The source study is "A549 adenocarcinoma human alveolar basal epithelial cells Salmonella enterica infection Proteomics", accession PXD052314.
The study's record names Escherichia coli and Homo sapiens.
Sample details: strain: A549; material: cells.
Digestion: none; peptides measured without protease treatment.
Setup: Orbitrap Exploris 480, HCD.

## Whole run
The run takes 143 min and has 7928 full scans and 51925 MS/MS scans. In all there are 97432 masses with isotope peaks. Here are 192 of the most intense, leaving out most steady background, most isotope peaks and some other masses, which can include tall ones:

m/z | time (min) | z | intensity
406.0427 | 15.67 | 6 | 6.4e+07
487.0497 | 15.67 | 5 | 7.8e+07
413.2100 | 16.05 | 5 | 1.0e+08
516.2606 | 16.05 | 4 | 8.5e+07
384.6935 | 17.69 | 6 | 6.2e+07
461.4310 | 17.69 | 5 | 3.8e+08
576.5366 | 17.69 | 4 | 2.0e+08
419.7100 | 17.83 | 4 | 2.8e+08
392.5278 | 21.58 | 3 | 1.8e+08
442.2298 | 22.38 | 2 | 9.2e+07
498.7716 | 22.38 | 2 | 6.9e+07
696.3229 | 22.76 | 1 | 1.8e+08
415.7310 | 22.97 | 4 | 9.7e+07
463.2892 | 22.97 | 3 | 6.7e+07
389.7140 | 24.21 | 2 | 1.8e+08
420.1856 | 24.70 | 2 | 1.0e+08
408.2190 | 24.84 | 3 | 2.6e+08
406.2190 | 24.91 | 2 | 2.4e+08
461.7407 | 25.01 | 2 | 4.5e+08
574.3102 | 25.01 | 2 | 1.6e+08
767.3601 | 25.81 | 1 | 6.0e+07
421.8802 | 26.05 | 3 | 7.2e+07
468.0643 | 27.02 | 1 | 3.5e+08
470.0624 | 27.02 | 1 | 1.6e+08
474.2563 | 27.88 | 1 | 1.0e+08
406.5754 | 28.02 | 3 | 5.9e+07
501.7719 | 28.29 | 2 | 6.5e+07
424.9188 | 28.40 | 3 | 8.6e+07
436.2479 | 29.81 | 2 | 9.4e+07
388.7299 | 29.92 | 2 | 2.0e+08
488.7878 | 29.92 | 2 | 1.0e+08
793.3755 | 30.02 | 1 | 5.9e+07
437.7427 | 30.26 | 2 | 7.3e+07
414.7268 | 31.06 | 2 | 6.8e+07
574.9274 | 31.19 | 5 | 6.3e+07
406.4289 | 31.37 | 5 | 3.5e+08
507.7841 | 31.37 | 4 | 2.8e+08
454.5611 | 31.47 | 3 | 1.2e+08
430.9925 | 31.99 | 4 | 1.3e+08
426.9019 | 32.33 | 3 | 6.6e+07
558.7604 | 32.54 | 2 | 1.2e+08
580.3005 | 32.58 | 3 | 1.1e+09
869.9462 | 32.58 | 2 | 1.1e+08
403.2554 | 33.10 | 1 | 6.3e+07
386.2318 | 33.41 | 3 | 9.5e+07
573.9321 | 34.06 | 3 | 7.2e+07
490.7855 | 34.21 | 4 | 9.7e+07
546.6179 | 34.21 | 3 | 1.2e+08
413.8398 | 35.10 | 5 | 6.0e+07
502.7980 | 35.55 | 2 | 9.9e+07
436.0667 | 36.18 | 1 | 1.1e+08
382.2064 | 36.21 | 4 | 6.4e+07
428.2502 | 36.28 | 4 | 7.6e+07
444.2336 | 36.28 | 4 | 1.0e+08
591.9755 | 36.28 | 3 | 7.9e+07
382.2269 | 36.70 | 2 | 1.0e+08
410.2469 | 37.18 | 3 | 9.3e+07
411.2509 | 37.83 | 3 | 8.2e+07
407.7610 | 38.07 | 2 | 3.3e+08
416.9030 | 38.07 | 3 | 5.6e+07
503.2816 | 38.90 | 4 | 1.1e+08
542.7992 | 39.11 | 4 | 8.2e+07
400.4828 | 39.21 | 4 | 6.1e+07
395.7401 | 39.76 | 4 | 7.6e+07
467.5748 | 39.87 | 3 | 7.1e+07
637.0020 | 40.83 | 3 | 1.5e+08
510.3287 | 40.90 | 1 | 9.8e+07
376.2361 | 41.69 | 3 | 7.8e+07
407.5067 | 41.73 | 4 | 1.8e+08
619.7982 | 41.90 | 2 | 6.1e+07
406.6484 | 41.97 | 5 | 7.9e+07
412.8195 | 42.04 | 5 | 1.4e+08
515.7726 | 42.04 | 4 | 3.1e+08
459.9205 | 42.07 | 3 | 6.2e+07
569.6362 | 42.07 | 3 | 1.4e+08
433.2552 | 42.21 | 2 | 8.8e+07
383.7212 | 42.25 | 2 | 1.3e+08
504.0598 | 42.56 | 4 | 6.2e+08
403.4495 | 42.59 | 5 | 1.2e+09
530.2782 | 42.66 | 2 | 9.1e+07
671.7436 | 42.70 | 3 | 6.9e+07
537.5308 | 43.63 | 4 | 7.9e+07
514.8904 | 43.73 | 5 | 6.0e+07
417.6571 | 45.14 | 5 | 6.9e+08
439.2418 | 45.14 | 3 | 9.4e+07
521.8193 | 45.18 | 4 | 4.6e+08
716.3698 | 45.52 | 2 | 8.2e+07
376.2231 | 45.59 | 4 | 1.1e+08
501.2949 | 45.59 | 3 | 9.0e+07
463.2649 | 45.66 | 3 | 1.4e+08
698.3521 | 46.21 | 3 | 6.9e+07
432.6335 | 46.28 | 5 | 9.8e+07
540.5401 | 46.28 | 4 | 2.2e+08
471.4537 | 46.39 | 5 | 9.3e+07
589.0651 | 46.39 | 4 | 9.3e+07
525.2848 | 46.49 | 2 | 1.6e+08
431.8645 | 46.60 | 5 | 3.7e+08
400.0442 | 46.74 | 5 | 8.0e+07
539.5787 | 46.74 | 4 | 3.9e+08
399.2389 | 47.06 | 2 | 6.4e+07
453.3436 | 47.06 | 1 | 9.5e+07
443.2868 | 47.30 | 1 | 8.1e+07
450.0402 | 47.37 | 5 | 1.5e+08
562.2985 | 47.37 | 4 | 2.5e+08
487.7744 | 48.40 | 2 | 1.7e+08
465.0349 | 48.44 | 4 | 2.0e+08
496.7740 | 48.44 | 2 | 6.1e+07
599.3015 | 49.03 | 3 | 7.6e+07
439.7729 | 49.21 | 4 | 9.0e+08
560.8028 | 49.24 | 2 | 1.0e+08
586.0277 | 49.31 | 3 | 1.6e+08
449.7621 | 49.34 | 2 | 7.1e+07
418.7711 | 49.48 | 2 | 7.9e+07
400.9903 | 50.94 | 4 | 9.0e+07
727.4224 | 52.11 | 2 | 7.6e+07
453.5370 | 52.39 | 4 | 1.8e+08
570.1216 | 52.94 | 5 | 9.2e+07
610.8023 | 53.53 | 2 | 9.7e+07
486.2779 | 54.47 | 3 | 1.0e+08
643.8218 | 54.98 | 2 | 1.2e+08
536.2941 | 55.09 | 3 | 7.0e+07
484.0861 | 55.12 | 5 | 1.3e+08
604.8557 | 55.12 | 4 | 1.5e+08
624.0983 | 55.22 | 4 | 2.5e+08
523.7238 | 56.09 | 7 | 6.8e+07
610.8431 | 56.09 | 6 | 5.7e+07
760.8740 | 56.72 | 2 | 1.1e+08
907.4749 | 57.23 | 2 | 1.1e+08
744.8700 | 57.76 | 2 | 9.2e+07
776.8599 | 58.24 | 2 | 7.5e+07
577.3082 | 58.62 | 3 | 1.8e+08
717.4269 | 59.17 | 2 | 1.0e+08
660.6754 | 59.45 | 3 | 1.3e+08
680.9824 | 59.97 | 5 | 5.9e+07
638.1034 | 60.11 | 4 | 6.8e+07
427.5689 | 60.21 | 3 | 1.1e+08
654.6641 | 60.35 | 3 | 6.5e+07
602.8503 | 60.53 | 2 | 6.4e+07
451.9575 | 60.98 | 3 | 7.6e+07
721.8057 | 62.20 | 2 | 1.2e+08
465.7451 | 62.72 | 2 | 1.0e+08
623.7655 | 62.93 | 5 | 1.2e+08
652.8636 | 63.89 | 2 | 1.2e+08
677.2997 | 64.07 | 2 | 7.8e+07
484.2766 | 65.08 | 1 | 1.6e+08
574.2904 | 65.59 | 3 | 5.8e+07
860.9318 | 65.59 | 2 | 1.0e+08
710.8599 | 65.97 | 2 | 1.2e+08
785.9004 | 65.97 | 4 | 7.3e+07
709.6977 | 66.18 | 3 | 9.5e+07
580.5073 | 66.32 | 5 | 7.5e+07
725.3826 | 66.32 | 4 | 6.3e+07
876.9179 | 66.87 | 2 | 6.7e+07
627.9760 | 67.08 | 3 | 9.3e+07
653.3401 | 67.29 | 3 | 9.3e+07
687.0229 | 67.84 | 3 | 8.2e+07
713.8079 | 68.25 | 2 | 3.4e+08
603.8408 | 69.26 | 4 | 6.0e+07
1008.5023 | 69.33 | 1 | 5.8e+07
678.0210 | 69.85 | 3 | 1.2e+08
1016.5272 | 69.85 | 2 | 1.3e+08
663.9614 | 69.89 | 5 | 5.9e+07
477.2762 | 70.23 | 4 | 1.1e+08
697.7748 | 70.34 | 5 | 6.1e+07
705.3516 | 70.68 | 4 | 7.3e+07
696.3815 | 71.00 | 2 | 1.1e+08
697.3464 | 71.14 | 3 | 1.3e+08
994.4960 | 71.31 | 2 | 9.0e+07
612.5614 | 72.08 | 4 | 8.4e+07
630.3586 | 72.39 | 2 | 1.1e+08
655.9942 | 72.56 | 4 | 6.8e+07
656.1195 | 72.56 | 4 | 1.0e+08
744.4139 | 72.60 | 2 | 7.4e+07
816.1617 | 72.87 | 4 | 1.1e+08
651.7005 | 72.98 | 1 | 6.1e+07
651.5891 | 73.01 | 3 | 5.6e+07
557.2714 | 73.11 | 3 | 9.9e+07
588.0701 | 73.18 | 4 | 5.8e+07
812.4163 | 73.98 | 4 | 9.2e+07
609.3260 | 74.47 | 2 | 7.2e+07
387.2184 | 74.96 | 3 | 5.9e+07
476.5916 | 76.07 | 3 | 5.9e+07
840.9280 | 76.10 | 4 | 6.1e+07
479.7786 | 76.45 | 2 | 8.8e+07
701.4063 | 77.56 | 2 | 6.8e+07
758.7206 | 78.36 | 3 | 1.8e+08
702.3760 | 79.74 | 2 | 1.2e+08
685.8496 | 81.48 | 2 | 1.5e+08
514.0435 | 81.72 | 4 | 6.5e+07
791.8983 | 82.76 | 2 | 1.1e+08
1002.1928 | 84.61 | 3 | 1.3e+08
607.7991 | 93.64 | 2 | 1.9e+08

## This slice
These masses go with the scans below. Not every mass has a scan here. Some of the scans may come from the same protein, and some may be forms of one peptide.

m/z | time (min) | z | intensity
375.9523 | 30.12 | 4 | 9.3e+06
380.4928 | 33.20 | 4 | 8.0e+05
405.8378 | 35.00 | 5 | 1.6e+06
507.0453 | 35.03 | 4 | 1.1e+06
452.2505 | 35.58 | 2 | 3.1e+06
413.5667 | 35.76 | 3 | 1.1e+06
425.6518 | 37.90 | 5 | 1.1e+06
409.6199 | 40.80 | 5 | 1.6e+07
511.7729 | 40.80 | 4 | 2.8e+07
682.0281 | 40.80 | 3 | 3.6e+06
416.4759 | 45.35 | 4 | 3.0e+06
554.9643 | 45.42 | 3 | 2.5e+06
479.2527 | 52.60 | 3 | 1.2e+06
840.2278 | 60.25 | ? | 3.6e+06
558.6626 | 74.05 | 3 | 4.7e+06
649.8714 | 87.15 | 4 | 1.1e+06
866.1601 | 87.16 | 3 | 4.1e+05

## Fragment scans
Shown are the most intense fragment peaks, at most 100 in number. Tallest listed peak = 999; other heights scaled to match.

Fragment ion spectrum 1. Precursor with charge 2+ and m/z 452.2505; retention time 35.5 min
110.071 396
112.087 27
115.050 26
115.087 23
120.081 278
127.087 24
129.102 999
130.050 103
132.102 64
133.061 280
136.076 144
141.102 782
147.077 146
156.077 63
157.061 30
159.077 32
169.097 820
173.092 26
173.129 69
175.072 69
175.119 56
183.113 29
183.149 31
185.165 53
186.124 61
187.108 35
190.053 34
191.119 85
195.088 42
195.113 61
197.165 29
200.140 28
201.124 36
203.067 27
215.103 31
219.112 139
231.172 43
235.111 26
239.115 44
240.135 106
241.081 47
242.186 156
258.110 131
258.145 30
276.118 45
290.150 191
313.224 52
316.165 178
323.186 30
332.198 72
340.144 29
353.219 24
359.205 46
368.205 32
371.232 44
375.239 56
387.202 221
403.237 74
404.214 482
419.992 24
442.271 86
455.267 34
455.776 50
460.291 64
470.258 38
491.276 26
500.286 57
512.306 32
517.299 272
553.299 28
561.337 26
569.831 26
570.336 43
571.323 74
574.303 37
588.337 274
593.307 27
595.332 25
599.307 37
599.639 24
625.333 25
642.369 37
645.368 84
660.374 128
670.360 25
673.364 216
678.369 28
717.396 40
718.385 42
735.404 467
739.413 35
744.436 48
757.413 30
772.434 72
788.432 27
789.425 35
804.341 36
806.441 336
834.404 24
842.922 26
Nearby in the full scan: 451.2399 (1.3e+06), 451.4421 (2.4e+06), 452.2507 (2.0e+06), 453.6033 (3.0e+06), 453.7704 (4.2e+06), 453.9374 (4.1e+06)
Labelled peaks: 147.077 y1; 276.118 y2; 404.214 y3; 517.299 y4; 588.337 y5; 735.404 y6; 368.205 y6^2; 806.441 y7; 169.097 b2; 316.165 b3; 387.202 b4; 500.286 b5; 130.050 y1-NH3; 258.110 y2-H2O; 717.396 y6-H2O; 788.432 y7-H2O; 739.413 b7-H2O; 141.102 a2; 359.205 a4; 191.119 AF-CO internal; 219.112 AF internal; 240.135 KE-H2O internal; 242.186 IK internal; 258.145 KE internal; 290.150 AFA internal; 313.224 AIK internal; 332.198 FAI internal; 460.291 FAIK internal; 120.081 Imm-F
Best hit: PAFAIKEQ
P(correct): 99%

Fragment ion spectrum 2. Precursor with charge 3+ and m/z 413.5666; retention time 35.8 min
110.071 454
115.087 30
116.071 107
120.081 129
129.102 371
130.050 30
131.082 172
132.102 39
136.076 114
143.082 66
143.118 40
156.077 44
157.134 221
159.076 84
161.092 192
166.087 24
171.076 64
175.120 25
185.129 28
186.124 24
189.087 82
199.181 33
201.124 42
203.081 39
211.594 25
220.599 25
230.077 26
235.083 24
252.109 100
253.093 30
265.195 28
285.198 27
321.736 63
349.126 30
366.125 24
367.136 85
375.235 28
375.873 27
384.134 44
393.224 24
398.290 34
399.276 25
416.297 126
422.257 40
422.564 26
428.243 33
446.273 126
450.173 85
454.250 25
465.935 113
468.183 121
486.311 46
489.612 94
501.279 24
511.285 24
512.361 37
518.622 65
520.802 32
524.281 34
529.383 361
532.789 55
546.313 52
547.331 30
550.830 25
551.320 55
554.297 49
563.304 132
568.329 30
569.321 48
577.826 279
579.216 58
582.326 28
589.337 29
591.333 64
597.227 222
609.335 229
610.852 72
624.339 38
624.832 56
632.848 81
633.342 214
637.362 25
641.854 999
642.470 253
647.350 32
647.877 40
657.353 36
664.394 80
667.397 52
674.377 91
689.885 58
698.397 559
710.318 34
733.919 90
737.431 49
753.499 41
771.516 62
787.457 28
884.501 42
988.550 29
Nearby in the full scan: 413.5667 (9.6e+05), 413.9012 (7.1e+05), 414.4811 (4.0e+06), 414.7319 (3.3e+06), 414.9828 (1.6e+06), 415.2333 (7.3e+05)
Labelled peaks: 132.102 y1; 416.297 y3; 529.383 y4; 265.195 y4^2; 642.470 y5; 321.736 y5^2; 771.516 y6; 551.320 y9^2; 252.109 b2; 367.136 b3; 468.183 b4; 597.227 b5; 710.318 b6; 554.297 b9^2; 398.290 y3-H2O; 399.276 y3-NH3; 512.361 y4-NH3; 753.499 y6-H2O; 235.083 b2-NH3; 349.126 b3-H2O; 450.173 b4-H2O; 579.216 b5-H2O; 110.071 Imm-H
Best hit: HNDTELIRKL
P(correct): 99%
Probable co-eluting peptide: TSAIQNRFKYARVT (4+), giving 189.087 b2; 375.235 y3; 446.273 y4; 609.335 y5; 737.431 y6; 884.501 y7

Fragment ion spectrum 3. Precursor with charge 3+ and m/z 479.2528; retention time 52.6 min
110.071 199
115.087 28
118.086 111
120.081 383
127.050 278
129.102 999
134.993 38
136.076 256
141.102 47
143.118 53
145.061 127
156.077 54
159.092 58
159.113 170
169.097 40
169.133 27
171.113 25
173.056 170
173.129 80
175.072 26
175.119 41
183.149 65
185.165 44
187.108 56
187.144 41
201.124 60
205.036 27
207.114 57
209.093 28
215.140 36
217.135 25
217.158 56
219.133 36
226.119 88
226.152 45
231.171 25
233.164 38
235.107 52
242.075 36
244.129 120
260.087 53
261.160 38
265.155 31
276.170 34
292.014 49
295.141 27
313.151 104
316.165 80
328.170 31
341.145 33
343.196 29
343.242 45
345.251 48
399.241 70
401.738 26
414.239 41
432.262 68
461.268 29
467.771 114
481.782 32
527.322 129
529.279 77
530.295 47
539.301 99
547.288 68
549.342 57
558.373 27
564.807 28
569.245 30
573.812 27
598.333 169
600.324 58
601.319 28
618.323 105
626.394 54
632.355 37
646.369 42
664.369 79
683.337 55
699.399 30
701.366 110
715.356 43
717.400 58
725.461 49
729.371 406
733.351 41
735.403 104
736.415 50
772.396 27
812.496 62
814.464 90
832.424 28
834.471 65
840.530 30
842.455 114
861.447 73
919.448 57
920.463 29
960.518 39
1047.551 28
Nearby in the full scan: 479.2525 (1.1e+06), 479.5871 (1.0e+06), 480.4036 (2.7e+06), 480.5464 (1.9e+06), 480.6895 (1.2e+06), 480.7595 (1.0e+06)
Labelled peaks: 118.086 y1; 217.158 y2; 345.251 y3; 173.129 y3^2; 549.342 y5; 664.369 y6; 735.403 y7; 834.471 y8; 481.782 y9^2; 539.301 y10^2; 632.355 y12^2; 173.056 b2; 260.087 b3; 772.396 b8; 717.400 y7-H2O; 530.295 y10-H2O^2; 242.075 b3-H2O; 341.145 b4-H2O; 683.337 b7-H2O; 145.061 a2; 343.196 VDK internal; 432.262 GFKV internal; 120.081 Imm-F
Best hit: GDSVDKVADGFKVV
P(correct): 99%

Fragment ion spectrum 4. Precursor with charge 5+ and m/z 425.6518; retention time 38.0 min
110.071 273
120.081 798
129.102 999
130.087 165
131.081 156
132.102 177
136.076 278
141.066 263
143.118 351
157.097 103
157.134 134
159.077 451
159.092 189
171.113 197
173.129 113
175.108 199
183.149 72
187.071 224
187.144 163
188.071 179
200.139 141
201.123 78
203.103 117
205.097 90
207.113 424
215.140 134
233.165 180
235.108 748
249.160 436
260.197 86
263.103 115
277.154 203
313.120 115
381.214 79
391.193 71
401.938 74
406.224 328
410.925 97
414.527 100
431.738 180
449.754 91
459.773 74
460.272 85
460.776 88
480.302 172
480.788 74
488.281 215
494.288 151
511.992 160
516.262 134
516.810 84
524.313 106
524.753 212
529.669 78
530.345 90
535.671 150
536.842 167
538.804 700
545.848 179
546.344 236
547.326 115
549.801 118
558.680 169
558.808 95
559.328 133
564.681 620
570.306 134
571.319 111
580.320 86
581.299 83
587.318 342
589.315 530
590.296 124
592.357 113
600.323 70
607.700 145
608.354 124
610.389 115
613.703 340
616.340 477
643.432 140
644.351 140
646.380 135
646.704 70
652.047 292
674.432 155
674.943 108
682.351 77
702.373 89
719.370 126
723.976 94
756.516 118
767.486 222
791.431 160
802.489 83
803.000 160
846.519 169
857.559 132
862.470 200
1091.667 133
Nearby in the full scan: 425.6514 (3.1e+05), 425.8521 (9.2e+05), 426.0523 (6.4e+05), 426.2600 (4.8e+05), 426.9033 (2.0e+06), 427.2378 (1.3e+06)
Labelled peaks: 530.345 y4; 643.432 y5; 756.516 y6; 857.559 y7; 1091.667 y9; 546.344 y9^2; 610.389 y10^2; 674.432 y11^2; 723.976 y12^2; 767.486 y13^2; 511.992 y13^3; 803.000 y14^2; 535.671 y14^3; 846.519 y15^2; 564.681 y15^3; 613.703 y16^3; 652.047 y17^3; 171.113 b2; 129.102 y1-H2O; 130.087 y1-NH3; 143.118 a2; 110.071 Imm-H; 120.081 Imm-F
Best hit: VADFSASVKKPHTLLQRVK
P(correct): 99%

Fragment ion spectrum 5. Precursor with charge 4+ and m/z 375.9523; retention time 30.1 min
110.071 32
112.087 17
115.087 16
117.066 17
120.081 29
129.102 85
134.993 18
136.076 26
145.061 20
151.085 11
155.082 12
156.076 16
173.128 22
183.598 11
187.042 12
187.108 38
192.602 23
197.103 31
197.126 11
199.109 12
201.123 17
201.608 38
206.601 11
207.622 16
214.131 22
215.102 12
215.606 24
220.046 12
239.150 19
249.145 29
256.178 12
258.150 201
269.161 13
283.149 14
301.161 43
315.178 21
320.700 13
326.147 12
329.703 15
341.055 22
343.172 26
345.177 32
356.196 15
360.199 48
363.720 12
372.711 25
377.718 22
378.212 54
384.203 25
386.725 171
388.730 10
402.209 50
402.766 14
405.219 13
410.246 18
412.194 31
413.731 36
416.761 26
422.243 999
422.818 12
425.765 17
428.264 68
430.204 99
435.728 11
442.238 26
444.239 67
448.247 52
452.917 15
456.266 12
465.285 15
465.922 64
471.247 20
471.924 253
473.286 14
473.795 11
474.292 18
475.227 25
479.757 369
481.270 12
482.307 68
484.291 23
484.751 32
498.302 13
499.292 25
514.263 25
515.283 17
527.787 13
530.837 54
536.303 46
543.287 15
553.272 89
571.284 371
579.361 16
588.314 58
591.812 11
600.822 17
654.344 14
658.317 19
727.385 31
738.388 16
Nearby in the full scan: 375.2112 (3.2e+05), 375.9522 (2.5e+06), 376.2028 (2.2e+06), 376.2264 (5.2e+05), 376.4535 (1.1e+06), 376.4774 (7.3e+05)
Labelled peaks: 360.199 y3; 475.227 y4; 588.314 y5; 372.711 y6^2; 422.243 y7^2; 479.757 y8^2; 536.303 y9^2; 600.822 y10^2; 452.917 y11^3; 471.924 y12^3; 145.061 b2; 301.161 b3; 151.085 b3^2; 430.204 b4; 215.606 b4^2; 543.287 b5; 658.317 b6; 471.247 b12^3; 343.172 y3-NH3; 571.284 y5-NH3; 727.385 y6-NH3; 413.731 y7-NH3^2; 527.787 y9-NH3^2; 591.812 y10-H2O^2; 283.149 b3-H2O; 412.194 b4-H2O; 206.601 b4-H2O^2; 448.247 b8-H2O^2; 117.066 a2; 402.209 a4; 187.108 DV-CO internal; 214.131 GR internal; 215.102 DV internal; 256.178 VR internal; 484.291 IDVR internal; 514.263 REID internal; 112.087 Imm-R-NH3
Best hit: SGREIDVRIDRNA
P(correct): 50%
Not ruled out: SGREIDVRLDRNA (confidence 50%)

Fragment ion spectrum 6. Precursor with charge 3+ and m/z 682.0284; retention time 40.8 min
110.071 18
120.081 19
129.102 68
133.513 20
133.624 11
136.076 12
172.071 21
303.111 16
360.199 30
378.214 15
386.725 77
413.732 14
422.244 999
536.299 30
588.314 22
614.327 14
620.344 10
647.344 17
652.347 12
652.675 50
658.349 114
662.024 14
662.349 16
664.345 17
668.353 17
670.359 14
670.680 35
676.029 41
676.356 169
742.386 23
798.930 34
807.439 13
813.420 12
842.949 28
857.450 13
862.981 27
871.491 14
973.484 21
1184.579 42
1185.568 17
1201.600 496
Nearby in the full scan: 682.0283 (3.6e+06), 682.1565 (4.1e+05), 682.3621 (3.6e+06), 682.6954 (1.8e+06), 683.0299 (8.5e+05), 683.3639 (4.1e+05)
Labelled peaks: 360.199 y3; 588.314 y5; 422.244 y7^2; 536.299 y9^2; 807.439 y14^2; 871.491 y15^2; 172.071 b2; 303.111 b3; 973.484 b9; 1201.600 b11; 842.949 b15^2; 413.732 y7-NH3^2; 670.359 y11-NH3^2; 742.386 y13-NH3^2; 798.930 y14-NH3^2; 862.981 y15-NH3^2; 1184.579 b11-NH3; 676.029 precursor-H2O^3; 676.356 precursor-NH3^3
Best hit: NGMKLSGREIDVRIDRNA
P(correct): 90%

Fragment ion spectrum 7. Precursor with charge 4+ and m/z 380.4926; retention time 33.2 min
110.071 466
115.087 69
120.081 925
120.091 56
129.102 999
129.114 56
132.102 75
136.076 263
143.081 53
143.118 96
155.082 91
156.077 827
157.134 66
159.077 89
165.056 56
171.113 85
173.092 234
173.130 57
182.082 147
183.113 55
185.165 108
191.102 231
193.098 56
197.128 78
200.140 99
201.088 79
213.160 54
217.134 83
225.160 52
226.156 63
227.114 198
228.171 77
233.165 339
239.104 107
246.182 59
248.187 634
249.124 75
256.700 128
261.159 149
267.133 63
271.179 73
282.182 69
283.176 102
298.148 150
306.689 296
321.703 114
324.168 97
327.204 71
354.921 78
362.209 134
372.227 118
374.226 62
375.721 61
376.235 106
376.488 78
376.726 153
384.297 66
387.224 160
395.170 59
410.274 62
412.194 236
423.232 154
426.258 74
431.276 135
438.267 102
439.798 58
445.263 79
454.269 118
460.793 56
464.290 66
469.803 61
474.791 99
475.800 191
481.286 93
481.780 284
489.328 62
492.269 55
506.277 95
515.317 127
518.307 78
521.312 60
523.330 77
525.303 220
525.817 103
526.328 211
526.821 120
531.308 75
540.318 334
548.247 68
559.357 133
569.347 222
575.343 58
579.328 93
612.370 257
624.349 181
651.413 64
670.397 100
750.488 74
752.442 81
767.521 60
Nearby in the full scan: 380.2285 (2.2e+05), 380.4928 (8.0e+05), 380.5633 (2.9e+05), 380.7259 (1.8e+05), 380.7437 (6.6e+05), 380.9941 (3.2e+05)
Labelled peaks: 156.077 y1; 227.114 y2; 298.148 y3; 412.194 y4; 624.349 y6; 752.442 y7; 376.726 y7^2; 426.258 y8^2; 575.343 y11^2; 464.290 y13^3; 129.102 b2^2; 767.521 b7; 395.170 y4-NH3; 481.780 y9-NH3^2; 410.274 b4-NH3; 651.413 b6-NH3; 750.488 b7-NH3; 439.798 b8-NH3^2; 489.328 b9-NH3^2; 376.235 precursor-NH3^4; 327.204 VIN internal; 110.071 Imm-H; 376.488 precursor-NH3^4 M+1
Best hit: KKLGIQVKVINAAH
P(correct): 99%

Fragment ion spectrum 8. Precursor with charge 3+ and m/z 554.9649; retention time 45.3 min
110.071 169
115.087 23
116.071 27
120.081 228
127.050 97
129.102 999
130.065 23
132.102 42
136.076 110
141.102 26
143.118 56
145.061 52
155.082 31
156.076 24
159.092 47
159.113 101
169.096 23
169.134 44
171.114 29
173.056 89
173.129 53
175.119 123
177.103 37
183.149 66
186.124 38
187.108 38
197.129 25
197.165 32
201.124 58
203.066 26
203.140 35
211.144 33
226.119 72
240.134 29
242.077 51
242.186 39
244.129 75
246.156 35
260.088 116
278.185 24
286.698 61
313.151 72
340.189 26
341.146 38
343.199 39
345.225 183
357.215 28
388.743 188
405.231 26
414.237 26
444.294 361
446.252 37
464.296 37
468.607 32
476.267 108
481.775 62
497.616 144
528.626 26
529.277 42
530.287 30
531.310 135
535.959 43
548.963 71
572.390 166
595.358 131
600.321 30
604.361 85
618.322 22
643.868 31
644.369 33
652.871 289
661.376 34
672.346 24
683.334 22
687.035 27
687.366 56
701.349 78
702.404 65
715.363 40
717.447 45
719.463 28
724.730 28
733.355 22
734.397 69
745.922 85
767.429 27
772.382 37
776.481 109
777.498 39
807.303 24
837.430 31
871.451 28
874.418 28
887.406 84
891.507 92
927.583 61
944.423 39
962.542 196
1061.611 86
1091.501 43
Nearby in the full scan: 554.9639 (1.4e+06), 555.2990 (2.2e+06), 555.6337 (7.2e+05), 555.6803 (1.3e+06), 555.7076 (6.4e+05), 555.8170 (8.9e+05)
Relative to scan 3, the neutral mass is about 227.14 Da heavier. Recurring here: that scan's b2, b3 and b8. Shifted by that mass, divided by the ion's charge: scan 3's y1 to 345.225 (y3 here), y2 to 444.294 (y4 here), y3 to 572.390 (y5 here), y3^2 to 286.698 (y5^2 here), y5 to 776.481 (y7 here).
Labelled peaks: 175.119 y1; 246.156 y2; 345.225 y3; 444.294 y4; 572.390 y5; 286.698 y5^2; 719.463 y6; 776.481 y7; 388.743 y7^2; 891.507 y8; 446.252 y8^2; 962.542 y9; 481.775 y9^2; 1061.611 y10; 531.310 y10^2; 595.358 y11^2; 652.871 y12^2; 702.404 y13^2; 468.607 y13^3; 745.922 y14^2; 497.616 y14^3; 535.959 y15^3; 173.056 b2; 260.088 b3; 701.349 b7; 772.382 b8; 887.406 b9; 1091.501 b11; 278.185 y5-NH3^2; 643.868 y12-H2O^2; 242.077 b3-H2O; 341.146 b4-H2O; 683.334 b7-H2O; 145.061 a2; 548.963 precursor-H2O^3; 143.118 VA-CO internal; 159.113 SV-CO internal; 169.096 SV-H2O internal; 171.114 VA internal; 187.108 SV internal; 203.066 DS internal; 244.129 DK internal; 343.199 VDK internal; 414.237 DKVA internal; 120.081 Imm-F; 644.369 y12-H2O^2 M+1
Best hit: GDSVDKVADGFKVVAR
P(correct): 99%
Probable co-eluting peptide: KLDIKLDSEDKDKEGKPLLKAVMR (5+), giving 242.186 b2; 357.215 b3; 405.231 y3; 476.267 y4; 604.361 y5; 717.447 y6; 927.583 y8

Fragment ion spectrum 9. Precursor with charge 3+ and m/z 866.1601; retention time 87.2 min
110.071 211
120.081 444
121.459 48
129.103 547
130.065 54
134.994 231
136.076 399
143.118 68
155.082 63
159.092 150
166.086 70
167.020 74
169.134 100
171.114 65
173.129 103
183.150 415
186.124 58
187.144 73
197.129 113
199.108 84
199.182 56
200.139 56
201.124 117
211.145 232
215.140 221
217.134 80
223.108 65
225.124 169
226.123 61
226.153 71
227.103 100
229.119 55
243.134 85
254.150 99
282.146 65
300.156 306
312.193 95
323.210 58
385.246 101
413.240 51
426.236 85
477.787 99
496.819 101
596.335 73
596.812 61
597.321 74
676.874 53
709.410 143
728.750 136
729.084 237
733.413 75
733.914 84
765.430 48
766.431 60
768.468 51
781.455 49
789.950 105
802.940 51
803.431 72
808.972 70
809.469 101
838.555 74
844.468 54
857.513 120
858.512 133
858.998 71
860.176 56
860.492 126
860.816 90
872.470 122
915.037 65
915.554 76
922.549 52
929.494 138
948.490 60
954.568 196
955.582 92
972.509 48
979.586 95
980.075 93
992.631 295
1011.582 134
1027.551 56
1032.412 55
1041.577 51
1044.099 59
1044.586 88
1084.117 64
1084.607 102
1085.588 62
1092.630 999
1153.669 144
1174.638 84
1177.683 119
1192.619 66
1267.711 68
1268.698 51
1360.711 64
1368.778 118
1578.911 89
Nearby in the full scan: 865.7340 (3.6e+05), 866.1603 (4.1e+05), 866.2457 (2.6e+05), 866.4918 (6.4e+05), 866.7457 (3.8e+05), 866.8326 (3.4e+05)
Labelled peaks: 838.555 y8; 992.631 y10; 496.819 y10^2; 808.972 y15^2; 858.512 y16^2; 915.037 y17^2; 979.586 y18^2; 1044.099 y19^2; 1092.630 y20^2; 1177.683 y22^2; 243.134 b2; 300.156 b3; 413.240 b4; 1360.711 b12; 802.940 b14^2; 1084.117 y20-NH3^2; 225.124 b2-H2O; 282.146 b3-H2O; 948.490 b18-NH3^2; 1174.638 b22-H2O^2; 215.140 a2; 385.246 a4; 860.176 precursor-H2O^3; 860.492 precursor-NH3^3; 110.071 Imm-H; 120.081 Imm-F; 809.469 y15^2 M+1
Best hit: ELGLPEELVSRHPFPGPGLAIRVI
P(correct): 90%

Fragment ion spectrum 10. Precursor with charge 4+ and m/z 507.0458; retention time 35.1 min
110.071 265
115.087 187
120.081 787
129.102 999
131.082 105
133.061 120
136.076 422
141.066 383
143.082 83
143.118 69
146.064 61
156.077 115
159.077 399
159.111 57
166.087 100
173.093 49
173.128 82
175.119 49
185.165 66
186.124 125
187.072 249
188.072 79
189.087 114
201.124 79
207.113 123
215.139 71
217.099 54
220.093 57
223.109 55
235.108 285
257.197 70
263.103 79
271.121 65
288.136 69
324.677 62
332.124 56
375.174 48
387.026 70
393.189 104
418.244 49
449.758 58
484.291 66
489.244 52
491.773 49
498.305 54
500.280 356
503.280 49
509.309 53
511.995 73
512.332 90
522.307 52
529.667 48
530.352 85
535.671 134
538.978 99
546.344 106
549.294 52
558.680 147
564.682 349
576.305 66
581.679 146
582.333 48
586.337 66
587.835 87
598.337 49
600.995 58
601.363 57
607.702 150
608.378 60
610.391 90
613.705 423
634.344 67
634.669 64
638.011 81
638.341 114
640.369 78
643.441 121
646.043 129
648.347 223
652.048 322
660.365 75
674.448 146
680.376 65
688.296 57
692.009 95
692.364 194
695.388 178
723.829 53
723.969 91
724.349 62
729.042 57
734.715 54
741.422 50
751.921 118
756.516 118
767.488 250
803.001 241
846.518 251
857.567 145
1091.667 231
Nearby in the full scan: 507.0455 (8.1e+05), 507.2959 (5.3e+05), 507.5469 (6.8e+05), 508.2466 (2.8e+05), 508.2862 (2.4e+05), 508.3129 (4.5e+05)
Compared with scan 4, this peptide measures about 99.07 Da lighter. Shared peaks include scan 4's y13^2, y13^3, y14^2, y14^3, y15^2, y15^3, y16^3 and y17^3.
Labelled peaks: 756.516 y6; 857.567 y7; 1091.667 y9; 546.344 y9^2; 610.391 y10^2; 723.969 y12^2; 767.488 y13^2; 511.995 y13^3; 803.001 y14^2; 535.671 y14^3; 846.518 y15^2; 564.682 y15^3; 613.705 y16^3; 652.048 y17^3; 187.072 b2; 129.102 y1-H2O; 512.332 y4-H2O; 576.305 b11-NH3^2; 159.077 a2; 110.071 Imm-H; 120.081 Imm-F
Best hit: ADFSASVKKPHTLLQRVK
P(correct): 99%

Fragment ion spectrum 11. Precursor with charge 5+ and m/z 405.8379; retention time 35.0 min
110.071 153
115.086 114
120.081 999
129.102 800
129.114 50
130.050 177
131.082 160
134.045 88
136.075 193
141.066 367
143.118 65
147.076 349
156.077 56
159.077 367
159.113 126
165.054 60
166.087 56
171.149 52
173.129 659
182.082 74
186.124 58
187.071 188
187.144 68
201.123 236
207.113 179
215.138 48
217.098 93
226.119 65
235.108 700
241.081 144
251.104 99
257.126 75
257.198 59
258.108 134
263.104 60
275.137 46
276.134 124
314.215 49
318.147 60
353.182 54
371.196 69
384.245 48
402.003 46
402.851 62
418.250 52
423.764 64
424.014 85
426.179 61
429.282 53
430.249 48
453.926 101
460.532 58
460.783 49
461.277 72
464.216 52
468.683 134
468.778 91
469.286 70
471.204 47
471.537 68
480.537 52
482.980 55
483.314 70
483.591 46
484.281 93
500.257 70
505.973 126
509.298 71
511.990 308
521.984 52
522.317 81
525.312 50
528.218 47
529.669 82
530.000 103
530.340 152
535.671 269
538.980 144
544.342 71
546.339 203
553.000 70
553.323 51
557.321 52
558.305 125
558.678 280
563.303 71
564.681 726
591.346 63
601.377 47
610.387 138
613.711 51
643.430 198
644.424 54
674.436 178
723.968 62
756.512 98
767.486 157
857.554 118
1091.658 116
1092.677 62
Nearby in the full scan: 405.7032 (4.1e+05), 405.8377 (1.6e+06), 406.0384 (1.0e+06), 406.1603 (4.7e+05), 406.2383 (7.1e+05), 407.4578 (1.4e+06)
Same neutral mass as scan 10, at another charge and at about the same time. Shared peaks include that scan's y9^2, y10^2, y12^2, y13^2, y13^3, y14^3, y15^3 and y16^3.
Labelled peaks: 530.340 y4; 643.430 y5; 756.512 y6; 857.554 y7; 429.282 y7^2; 1091.658 y9; 546.339 y9^2; 610.387 y10^2; 674.436 y11^2; 723.968 y12^2; 482.980 y12^3; 767.486 y13^2; 511.990 y13^3; 535.671 y14^3; 564.681 y15^3; 613.711 y16^3; 187.071 b2; 129.102 y1-H2O; 601.377 y10-H2O^2; 159.077 a2; 110.071 Imm-H; 120.081 Imm-F; 129.114 Imm-R; 483.314 y12^3 M+1
Best hit: ADFSASVKKPHTLLQRVK
P(correct): 99%

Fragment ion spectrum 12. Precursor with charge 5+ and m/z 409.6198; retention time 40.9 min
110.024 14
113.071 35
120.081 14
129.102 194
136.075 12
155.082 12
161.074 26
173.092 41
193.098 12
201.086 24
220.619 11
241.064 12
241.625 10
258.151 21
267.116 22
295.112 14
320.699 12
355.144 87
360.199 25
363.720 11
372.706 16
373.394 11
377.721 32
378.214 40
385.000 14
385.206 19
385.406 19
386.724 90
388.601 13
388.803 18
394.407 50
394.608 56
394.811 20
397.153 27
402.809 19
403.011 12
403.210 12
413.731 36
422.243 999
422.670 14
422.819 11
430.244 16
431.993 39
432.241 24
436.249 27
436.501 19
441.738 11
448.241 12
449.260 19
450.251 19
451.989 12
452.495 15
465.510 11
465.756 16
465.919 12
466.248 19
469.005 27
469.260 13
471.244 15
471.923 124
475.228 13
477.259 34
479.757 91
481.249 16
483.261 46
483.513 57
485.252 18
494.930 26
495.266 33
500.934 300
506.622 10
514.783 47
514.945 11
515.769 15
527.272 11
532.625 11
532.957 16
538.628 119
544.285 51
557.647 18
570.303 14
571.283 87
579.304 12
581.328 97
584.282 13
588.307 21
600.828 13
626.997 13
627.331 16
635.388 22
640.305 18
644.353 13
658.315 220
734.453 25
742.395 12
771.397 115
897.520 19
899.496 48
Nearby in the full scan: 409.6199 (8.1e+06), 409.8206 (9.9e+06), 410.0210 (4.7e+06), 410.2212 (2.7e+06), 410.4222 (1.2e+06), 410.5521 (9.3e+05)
Same neutral mass as scan 6, in a different charge state and at about the same time. The peaks in common include scan 6's y3, y5 and y7^2.
Labelled peaks: 360.199 y3; 475.228 y4; 588.307 y5; 372.706 y6^2; 422.243 y7^2; 479.757 y8^2; 471.923 y12^3; 500.934 y13^3; 538.628 y14^3; 581.328 y15^3; 570.303 y5-H2O; 571.283 y5-NH3; 413.731 y7-NH3^2; 471.244 y8-NH3^2
Best hit: NGMKLSGREIDVRIDRNA
P(correct): 99%

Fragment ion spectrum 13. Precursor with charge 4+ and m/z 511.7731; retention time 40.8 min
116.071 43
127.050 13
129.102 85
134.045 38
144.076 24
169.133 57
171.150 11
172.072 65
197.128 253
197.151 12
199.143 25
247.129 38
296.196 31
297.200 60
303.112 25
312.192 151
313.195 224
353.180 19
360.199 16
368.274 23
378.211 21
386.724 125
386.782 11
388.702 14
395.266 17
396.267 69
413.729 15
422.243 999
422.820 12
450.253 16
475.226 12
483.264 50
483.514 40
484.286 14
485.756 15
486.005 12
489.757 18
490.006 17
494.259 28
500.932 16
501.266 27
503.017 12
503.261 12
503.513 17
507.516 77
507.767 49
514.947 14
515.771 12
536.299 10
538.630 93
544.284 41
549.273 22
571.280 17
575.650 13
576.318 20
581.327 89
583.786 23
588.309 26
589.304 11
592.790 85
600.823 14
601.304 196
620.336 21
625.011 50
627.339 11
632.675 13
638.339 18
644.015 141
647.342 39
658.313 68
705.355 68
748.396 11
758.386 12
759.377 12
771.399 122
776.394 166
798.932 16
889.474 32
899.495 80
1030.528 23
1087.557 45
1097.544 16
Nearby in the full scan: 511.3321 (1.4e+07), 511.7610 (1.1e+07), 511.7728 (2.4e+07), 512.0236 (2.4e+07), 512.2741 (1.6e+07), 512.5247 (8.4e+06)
Same neutral mass as scan 6, at another charge and at about the same time. The peaks in common include that scan's b2, b3, y3, y5, y7^2 and y9^2.
Labelled peaks: 360.199 y3; 475.226 y4; 588.309 y5; 422.243 y7^2; 536.299 y9^2; 600.823 y10^2; 500.932 y13^3; 538.630 y14^3; 581.327 y15^3; 625.011 y16^3; 644.015 y17^3; 483.264 y17^4; 172.072 b2; 303.112 b3; 601.304 b11^2; 571.280 y5-NH3; 798.932 y14-NH3^2; 592.790 b11-NH3^2; 144.076 a2; 507.516 precursor-NH3^4; 484.286 IDVR internal; 483.514 y17^4 M+1; 501.266 y13^3 M+1; 507.767 precursor-NH3^4 M+1
Best hit: NGMKLSGREIDVRIDRNA
P(correct): 99%
Probable co-eluting peptide: KTAFQEALD (2+), giving 134.045 y1; 247.129 y2; 576.318 b5; 705.355 b6; 776.394 b7; 889.474 b8

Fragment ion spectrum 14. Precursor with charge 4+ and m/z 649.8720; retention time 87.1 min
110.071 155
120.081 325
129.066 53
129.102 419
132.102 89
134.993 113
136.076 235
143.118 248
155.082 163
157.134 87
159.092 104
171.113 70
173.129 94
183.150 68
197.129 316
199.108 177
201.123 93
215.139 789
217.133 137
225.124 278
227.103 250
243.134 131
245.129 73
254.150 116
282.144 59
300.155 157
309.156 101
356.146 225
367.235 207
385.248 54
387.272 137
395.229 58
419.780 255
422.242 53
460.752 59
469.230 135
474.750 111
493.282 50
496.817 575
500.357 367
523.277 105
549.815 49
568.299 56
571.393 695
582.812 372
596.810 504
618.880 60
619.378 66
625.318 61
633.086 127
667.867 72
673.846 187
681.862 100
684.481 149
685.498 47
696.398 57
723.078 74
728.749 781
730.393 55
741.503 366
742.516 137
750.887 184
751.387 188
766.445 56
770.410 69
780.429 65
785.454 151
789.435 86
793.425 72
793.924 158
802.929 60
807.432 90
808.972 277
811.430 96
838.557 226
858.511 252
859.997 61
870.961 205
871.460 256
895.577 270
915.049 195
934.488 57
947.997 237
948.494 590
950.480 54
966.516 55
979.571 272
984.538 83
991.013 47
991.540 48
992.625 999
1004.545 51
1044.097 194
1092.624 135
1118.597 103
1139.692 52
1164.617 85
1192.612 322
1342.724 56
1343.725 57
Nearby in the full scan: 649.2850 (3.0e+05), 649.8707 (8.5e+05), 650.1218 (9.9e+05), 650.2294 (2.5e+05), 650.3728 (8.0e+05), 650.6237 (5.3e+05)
The same neutral mass as scan 9, at another charge and at about the same time. Shared peaks include scan 9's y10, y10^2, y15^2, y16^2, y17^2, y18^2, y19^2 and y20^2.
Labelled peaks: 132.102 y1; 387.272 y3; 500.357 y4; 571.393 y5; 684.481 y6; 741.503 y7; 838.557 y8; 419.780 y8^2; 895.577 y9; 992.625 y10; 496.817 y10^2; 1139.692 y11; 618.880 y12^2; 808.972 y15^2; 858.511 y16^2; 915.049 y17^2; 979.571 y18^2; 1044.097 y19^2; 696.398 y19^3; 1092.624 y20^2; 728.749 y20^3; 766.445 y21^3; 785.454 y22^3; 243.134 b2; 300.155 b3; 802.929 b14^2; 789.435 b22^3; 225.124 b2-H2O; 282.144 b3-H2O; 395.229 b4-H2O; 1342.724 b12-H2O; 793.924 b14-H2O^2; 870.961 b16-H2O^2; 871.460 b16-NH3^2; 947.997 b18-H2O^2; 948.494 b18-NH3^2; 1004.545 b19-H2O^2; 215.139 a2; 143.118 LG-CO internal; 155.082 PG internal; 171.113 LG internal; 199.108 PE-CO internal; 217.133 PF-CO internal; 227.103 PE internal; 245.129 PF internal; 309.156 PGPG internal; 356.146 PEE internal; 422.242 PGPGL internal; 469.230 LPEE internal; 568.299 PEELV internal; 110.071 Imm-H; 120.081 Imm-F; 619.378 y12^2 M+1; 1343.725 b12-H2O M+1
Best hit: ELGLPEELVSRHPFPGPGLAIRVI
P(correct): 99%

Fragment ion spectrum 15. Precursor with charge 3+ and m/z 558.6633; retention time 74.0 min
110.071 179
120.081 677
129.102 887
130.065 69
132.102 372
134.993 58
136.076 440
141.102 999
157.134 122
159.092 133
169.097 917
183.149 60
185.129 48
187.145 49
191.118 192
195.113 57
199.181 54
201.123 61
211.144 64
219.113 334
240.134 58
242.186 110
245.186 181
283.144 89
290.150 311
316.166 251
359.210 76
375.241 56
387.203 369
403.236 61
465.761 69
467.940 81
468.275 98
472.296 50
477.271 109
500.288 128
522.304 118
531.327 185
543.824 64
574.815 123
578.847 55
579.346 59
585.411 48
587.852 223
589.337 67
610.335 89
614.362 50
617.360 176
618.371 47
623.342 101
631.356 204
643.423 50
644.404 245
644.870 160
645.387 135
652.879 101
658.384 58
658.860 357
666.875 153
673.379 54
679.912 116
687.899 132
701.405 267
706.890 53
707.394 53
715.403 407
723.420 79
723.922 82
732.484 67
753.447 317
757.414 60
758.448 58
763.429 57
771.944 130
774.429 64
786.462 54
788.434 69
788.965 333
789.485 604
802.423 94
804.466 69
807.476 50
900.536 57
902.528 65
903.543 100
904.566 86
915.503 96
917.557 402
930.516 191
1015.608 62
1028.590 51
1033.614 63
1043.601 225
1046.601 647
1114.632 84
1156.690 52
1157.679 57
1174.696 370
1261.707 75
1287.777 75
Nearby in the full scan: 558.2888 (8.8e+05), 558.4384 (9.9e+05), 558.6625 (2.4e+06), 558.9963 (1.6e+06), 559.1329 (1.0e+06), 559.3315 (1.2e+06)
Relative to scan 1, this peptide measures about 770.48 Da heavier. Shared peaks include that scan's b2, b3, b4 and b5. Shifted by that mass, divided by the ion's charge: that scan's y1 to 917.557 (y8 here), y2 to 1046.601 (y9 here), y3 to 1174.696 (y10 here), y4 to 1287.777 (y11 here), y6^2 to 753.447 (y13^2 here).
Labelled peaks: 132.102 y1; 245.186 y2; 585.411 y5; 732.484 y6; 917.557 y8; 1046.601 y9; 1174.696 y10; 587.852 y10^2; 1287.777 y11; 679.912 y12^2; 753.447 y13^2; 788.965 y14^2; 169.097 b2; 316.166 b3; 387.203 b4; 500.288 b5; 623.342 b11^2; 658.860 b12^2; 715.403 b13^2; 771.944 b14^2; 900.536 y8-NH3; 1028.590 y9-H2O; 1156.690 y10-H2O; 1157.679 y10-NH3; 578.847 y10-H2O^2; 706.890 b13-NH3^2; 763.429 b14-NH3^2; 141.102 a2; 359.210 a4; 472.296 a5; 157.134 AI-CO internal; 185.129 AI internal; 191.118 AF-CO internal; 219.113 AF internal; 242.186 IK internal; 290.150 AFA internal; 403.236 AFAI internal; 120.081 Imm-F; 579.346 y10-H2O^2 M+1; 707.394 b13-NH3^2 M+1
Best hit: PAFAIKEQGFRAIII
P(correct): 99%

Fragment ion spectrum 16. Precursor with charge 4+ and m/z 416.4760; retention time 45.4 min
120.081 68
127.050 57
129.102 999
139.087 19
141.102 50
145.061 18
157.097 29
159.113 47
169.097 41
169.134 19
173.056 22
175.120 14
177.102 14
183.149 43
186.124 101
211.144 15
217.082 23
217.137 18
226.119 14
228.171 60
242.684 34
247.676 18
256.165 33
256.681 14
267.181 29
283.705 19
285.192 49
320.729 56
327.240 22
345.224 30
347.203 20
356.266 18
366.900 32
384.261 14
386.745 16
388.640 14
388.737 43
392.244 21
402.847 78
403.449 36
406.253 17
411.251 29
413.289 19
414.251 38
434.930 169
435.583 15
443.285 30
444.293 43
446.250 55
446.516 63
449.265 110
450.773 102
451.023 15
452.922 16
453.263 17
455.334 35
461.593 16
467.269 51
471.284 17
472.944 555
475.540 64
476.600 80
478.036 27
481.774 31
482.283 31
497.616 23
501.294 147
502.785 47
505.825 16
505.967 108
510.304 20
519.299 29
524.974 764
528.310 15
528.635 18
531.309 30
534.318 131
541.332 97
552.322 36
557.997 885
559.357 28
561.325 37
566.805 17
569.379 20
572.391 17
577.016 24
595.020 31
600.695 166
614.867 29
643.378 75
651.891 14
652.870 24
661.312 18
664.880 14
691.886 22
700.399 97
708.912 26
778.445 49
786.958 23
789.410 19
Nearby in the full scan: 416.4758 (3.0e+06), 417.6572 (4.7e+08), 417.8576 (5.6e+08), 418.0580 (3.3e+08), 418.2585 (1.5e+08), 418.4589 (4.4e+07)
Same neutral mass as scan 8, in a different charge state and at about the same time. Shared peaks include that scan's y1, y3, y4, y5, y9^2, y10^2, y12^2 and y14^3.
Labelled peaks: 175.120 y1; 345.224 y3; 444.293 y4; 572.391 y5; 481.774 y9^2; 531.309 y10^2; 652.870 y12^2; 435.583 y12^3; 497.616 y14^3; 173.056 b2; 145.061 a2; 120.081 Imm-F
Best hit: GDSVDKVADGFKVVAR
P(correct): 90%

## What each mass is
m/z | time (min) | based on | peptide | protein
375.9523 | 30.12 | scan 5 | SGREIDVRIDRNA (I or L uncertain) | HNRNPM (or a close relative)
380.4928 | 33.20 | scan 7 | KKLGIQVKVINAAH | GMPS
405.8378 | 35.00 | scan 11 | ADFSASVKKPHTLLQRVK | GMPS
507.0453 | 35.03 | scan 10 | ADFSASVKKPHTLLQRVK | GMPS
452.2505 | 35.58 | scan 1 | PAFAIKEQ | GMPS
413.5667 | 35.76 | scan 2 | HNDTELIRKL | GMPS
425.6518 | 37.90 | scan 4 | VADFSASVKKPHTLLQRVK | GMPS
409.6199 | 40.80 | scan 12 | NGMKLSGREIDVRIDRNA | HNRNPM
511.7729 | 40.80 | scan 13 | NGMKLSGREIDVRIDRNA | HNRNPM
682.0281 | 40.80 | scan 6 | NGMKLSGREIDVRIDRNA | HNRNPM
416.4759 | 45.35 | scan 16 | GDSVDKVADGFKVVAR | GMPS
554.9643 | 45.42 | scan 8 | GDSVDKVADGFKVVAR | GMPS
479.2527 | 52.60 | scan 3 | GDSVDKVADGFKVV | GMPS
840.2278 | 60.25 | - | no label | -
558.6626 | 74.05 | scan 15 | PAFAIKEQGFRAIII | GMPS
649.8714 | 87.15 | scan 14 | ELGLPEELVSRHPFPGPGLAIRVI | GMPS
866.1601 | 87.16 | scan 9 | ELGLPEELVSRHPFPGPGLAIRVI | GMPS

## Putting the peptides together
- Scans 1, 2, 3, 4, 7, 8, 9, 10, 11, 14, 15 and 16: 9 peptides of GMP synthase [glutamine-hydrolyzing] (GMPS, P49915). These scans cover residues 60-74, 154-169, 288-301, 392-401, 425-448 and 469-487 of its 693 residues.
- Scans 5, 6, 12 and 13: 2 peptides of Heterogeneous nuclear ribonucleoprotein M (HNRNPM, P52272). These scans cover residues 713-730 of its 730 residues. 1 of the peptides could also come from a close relative.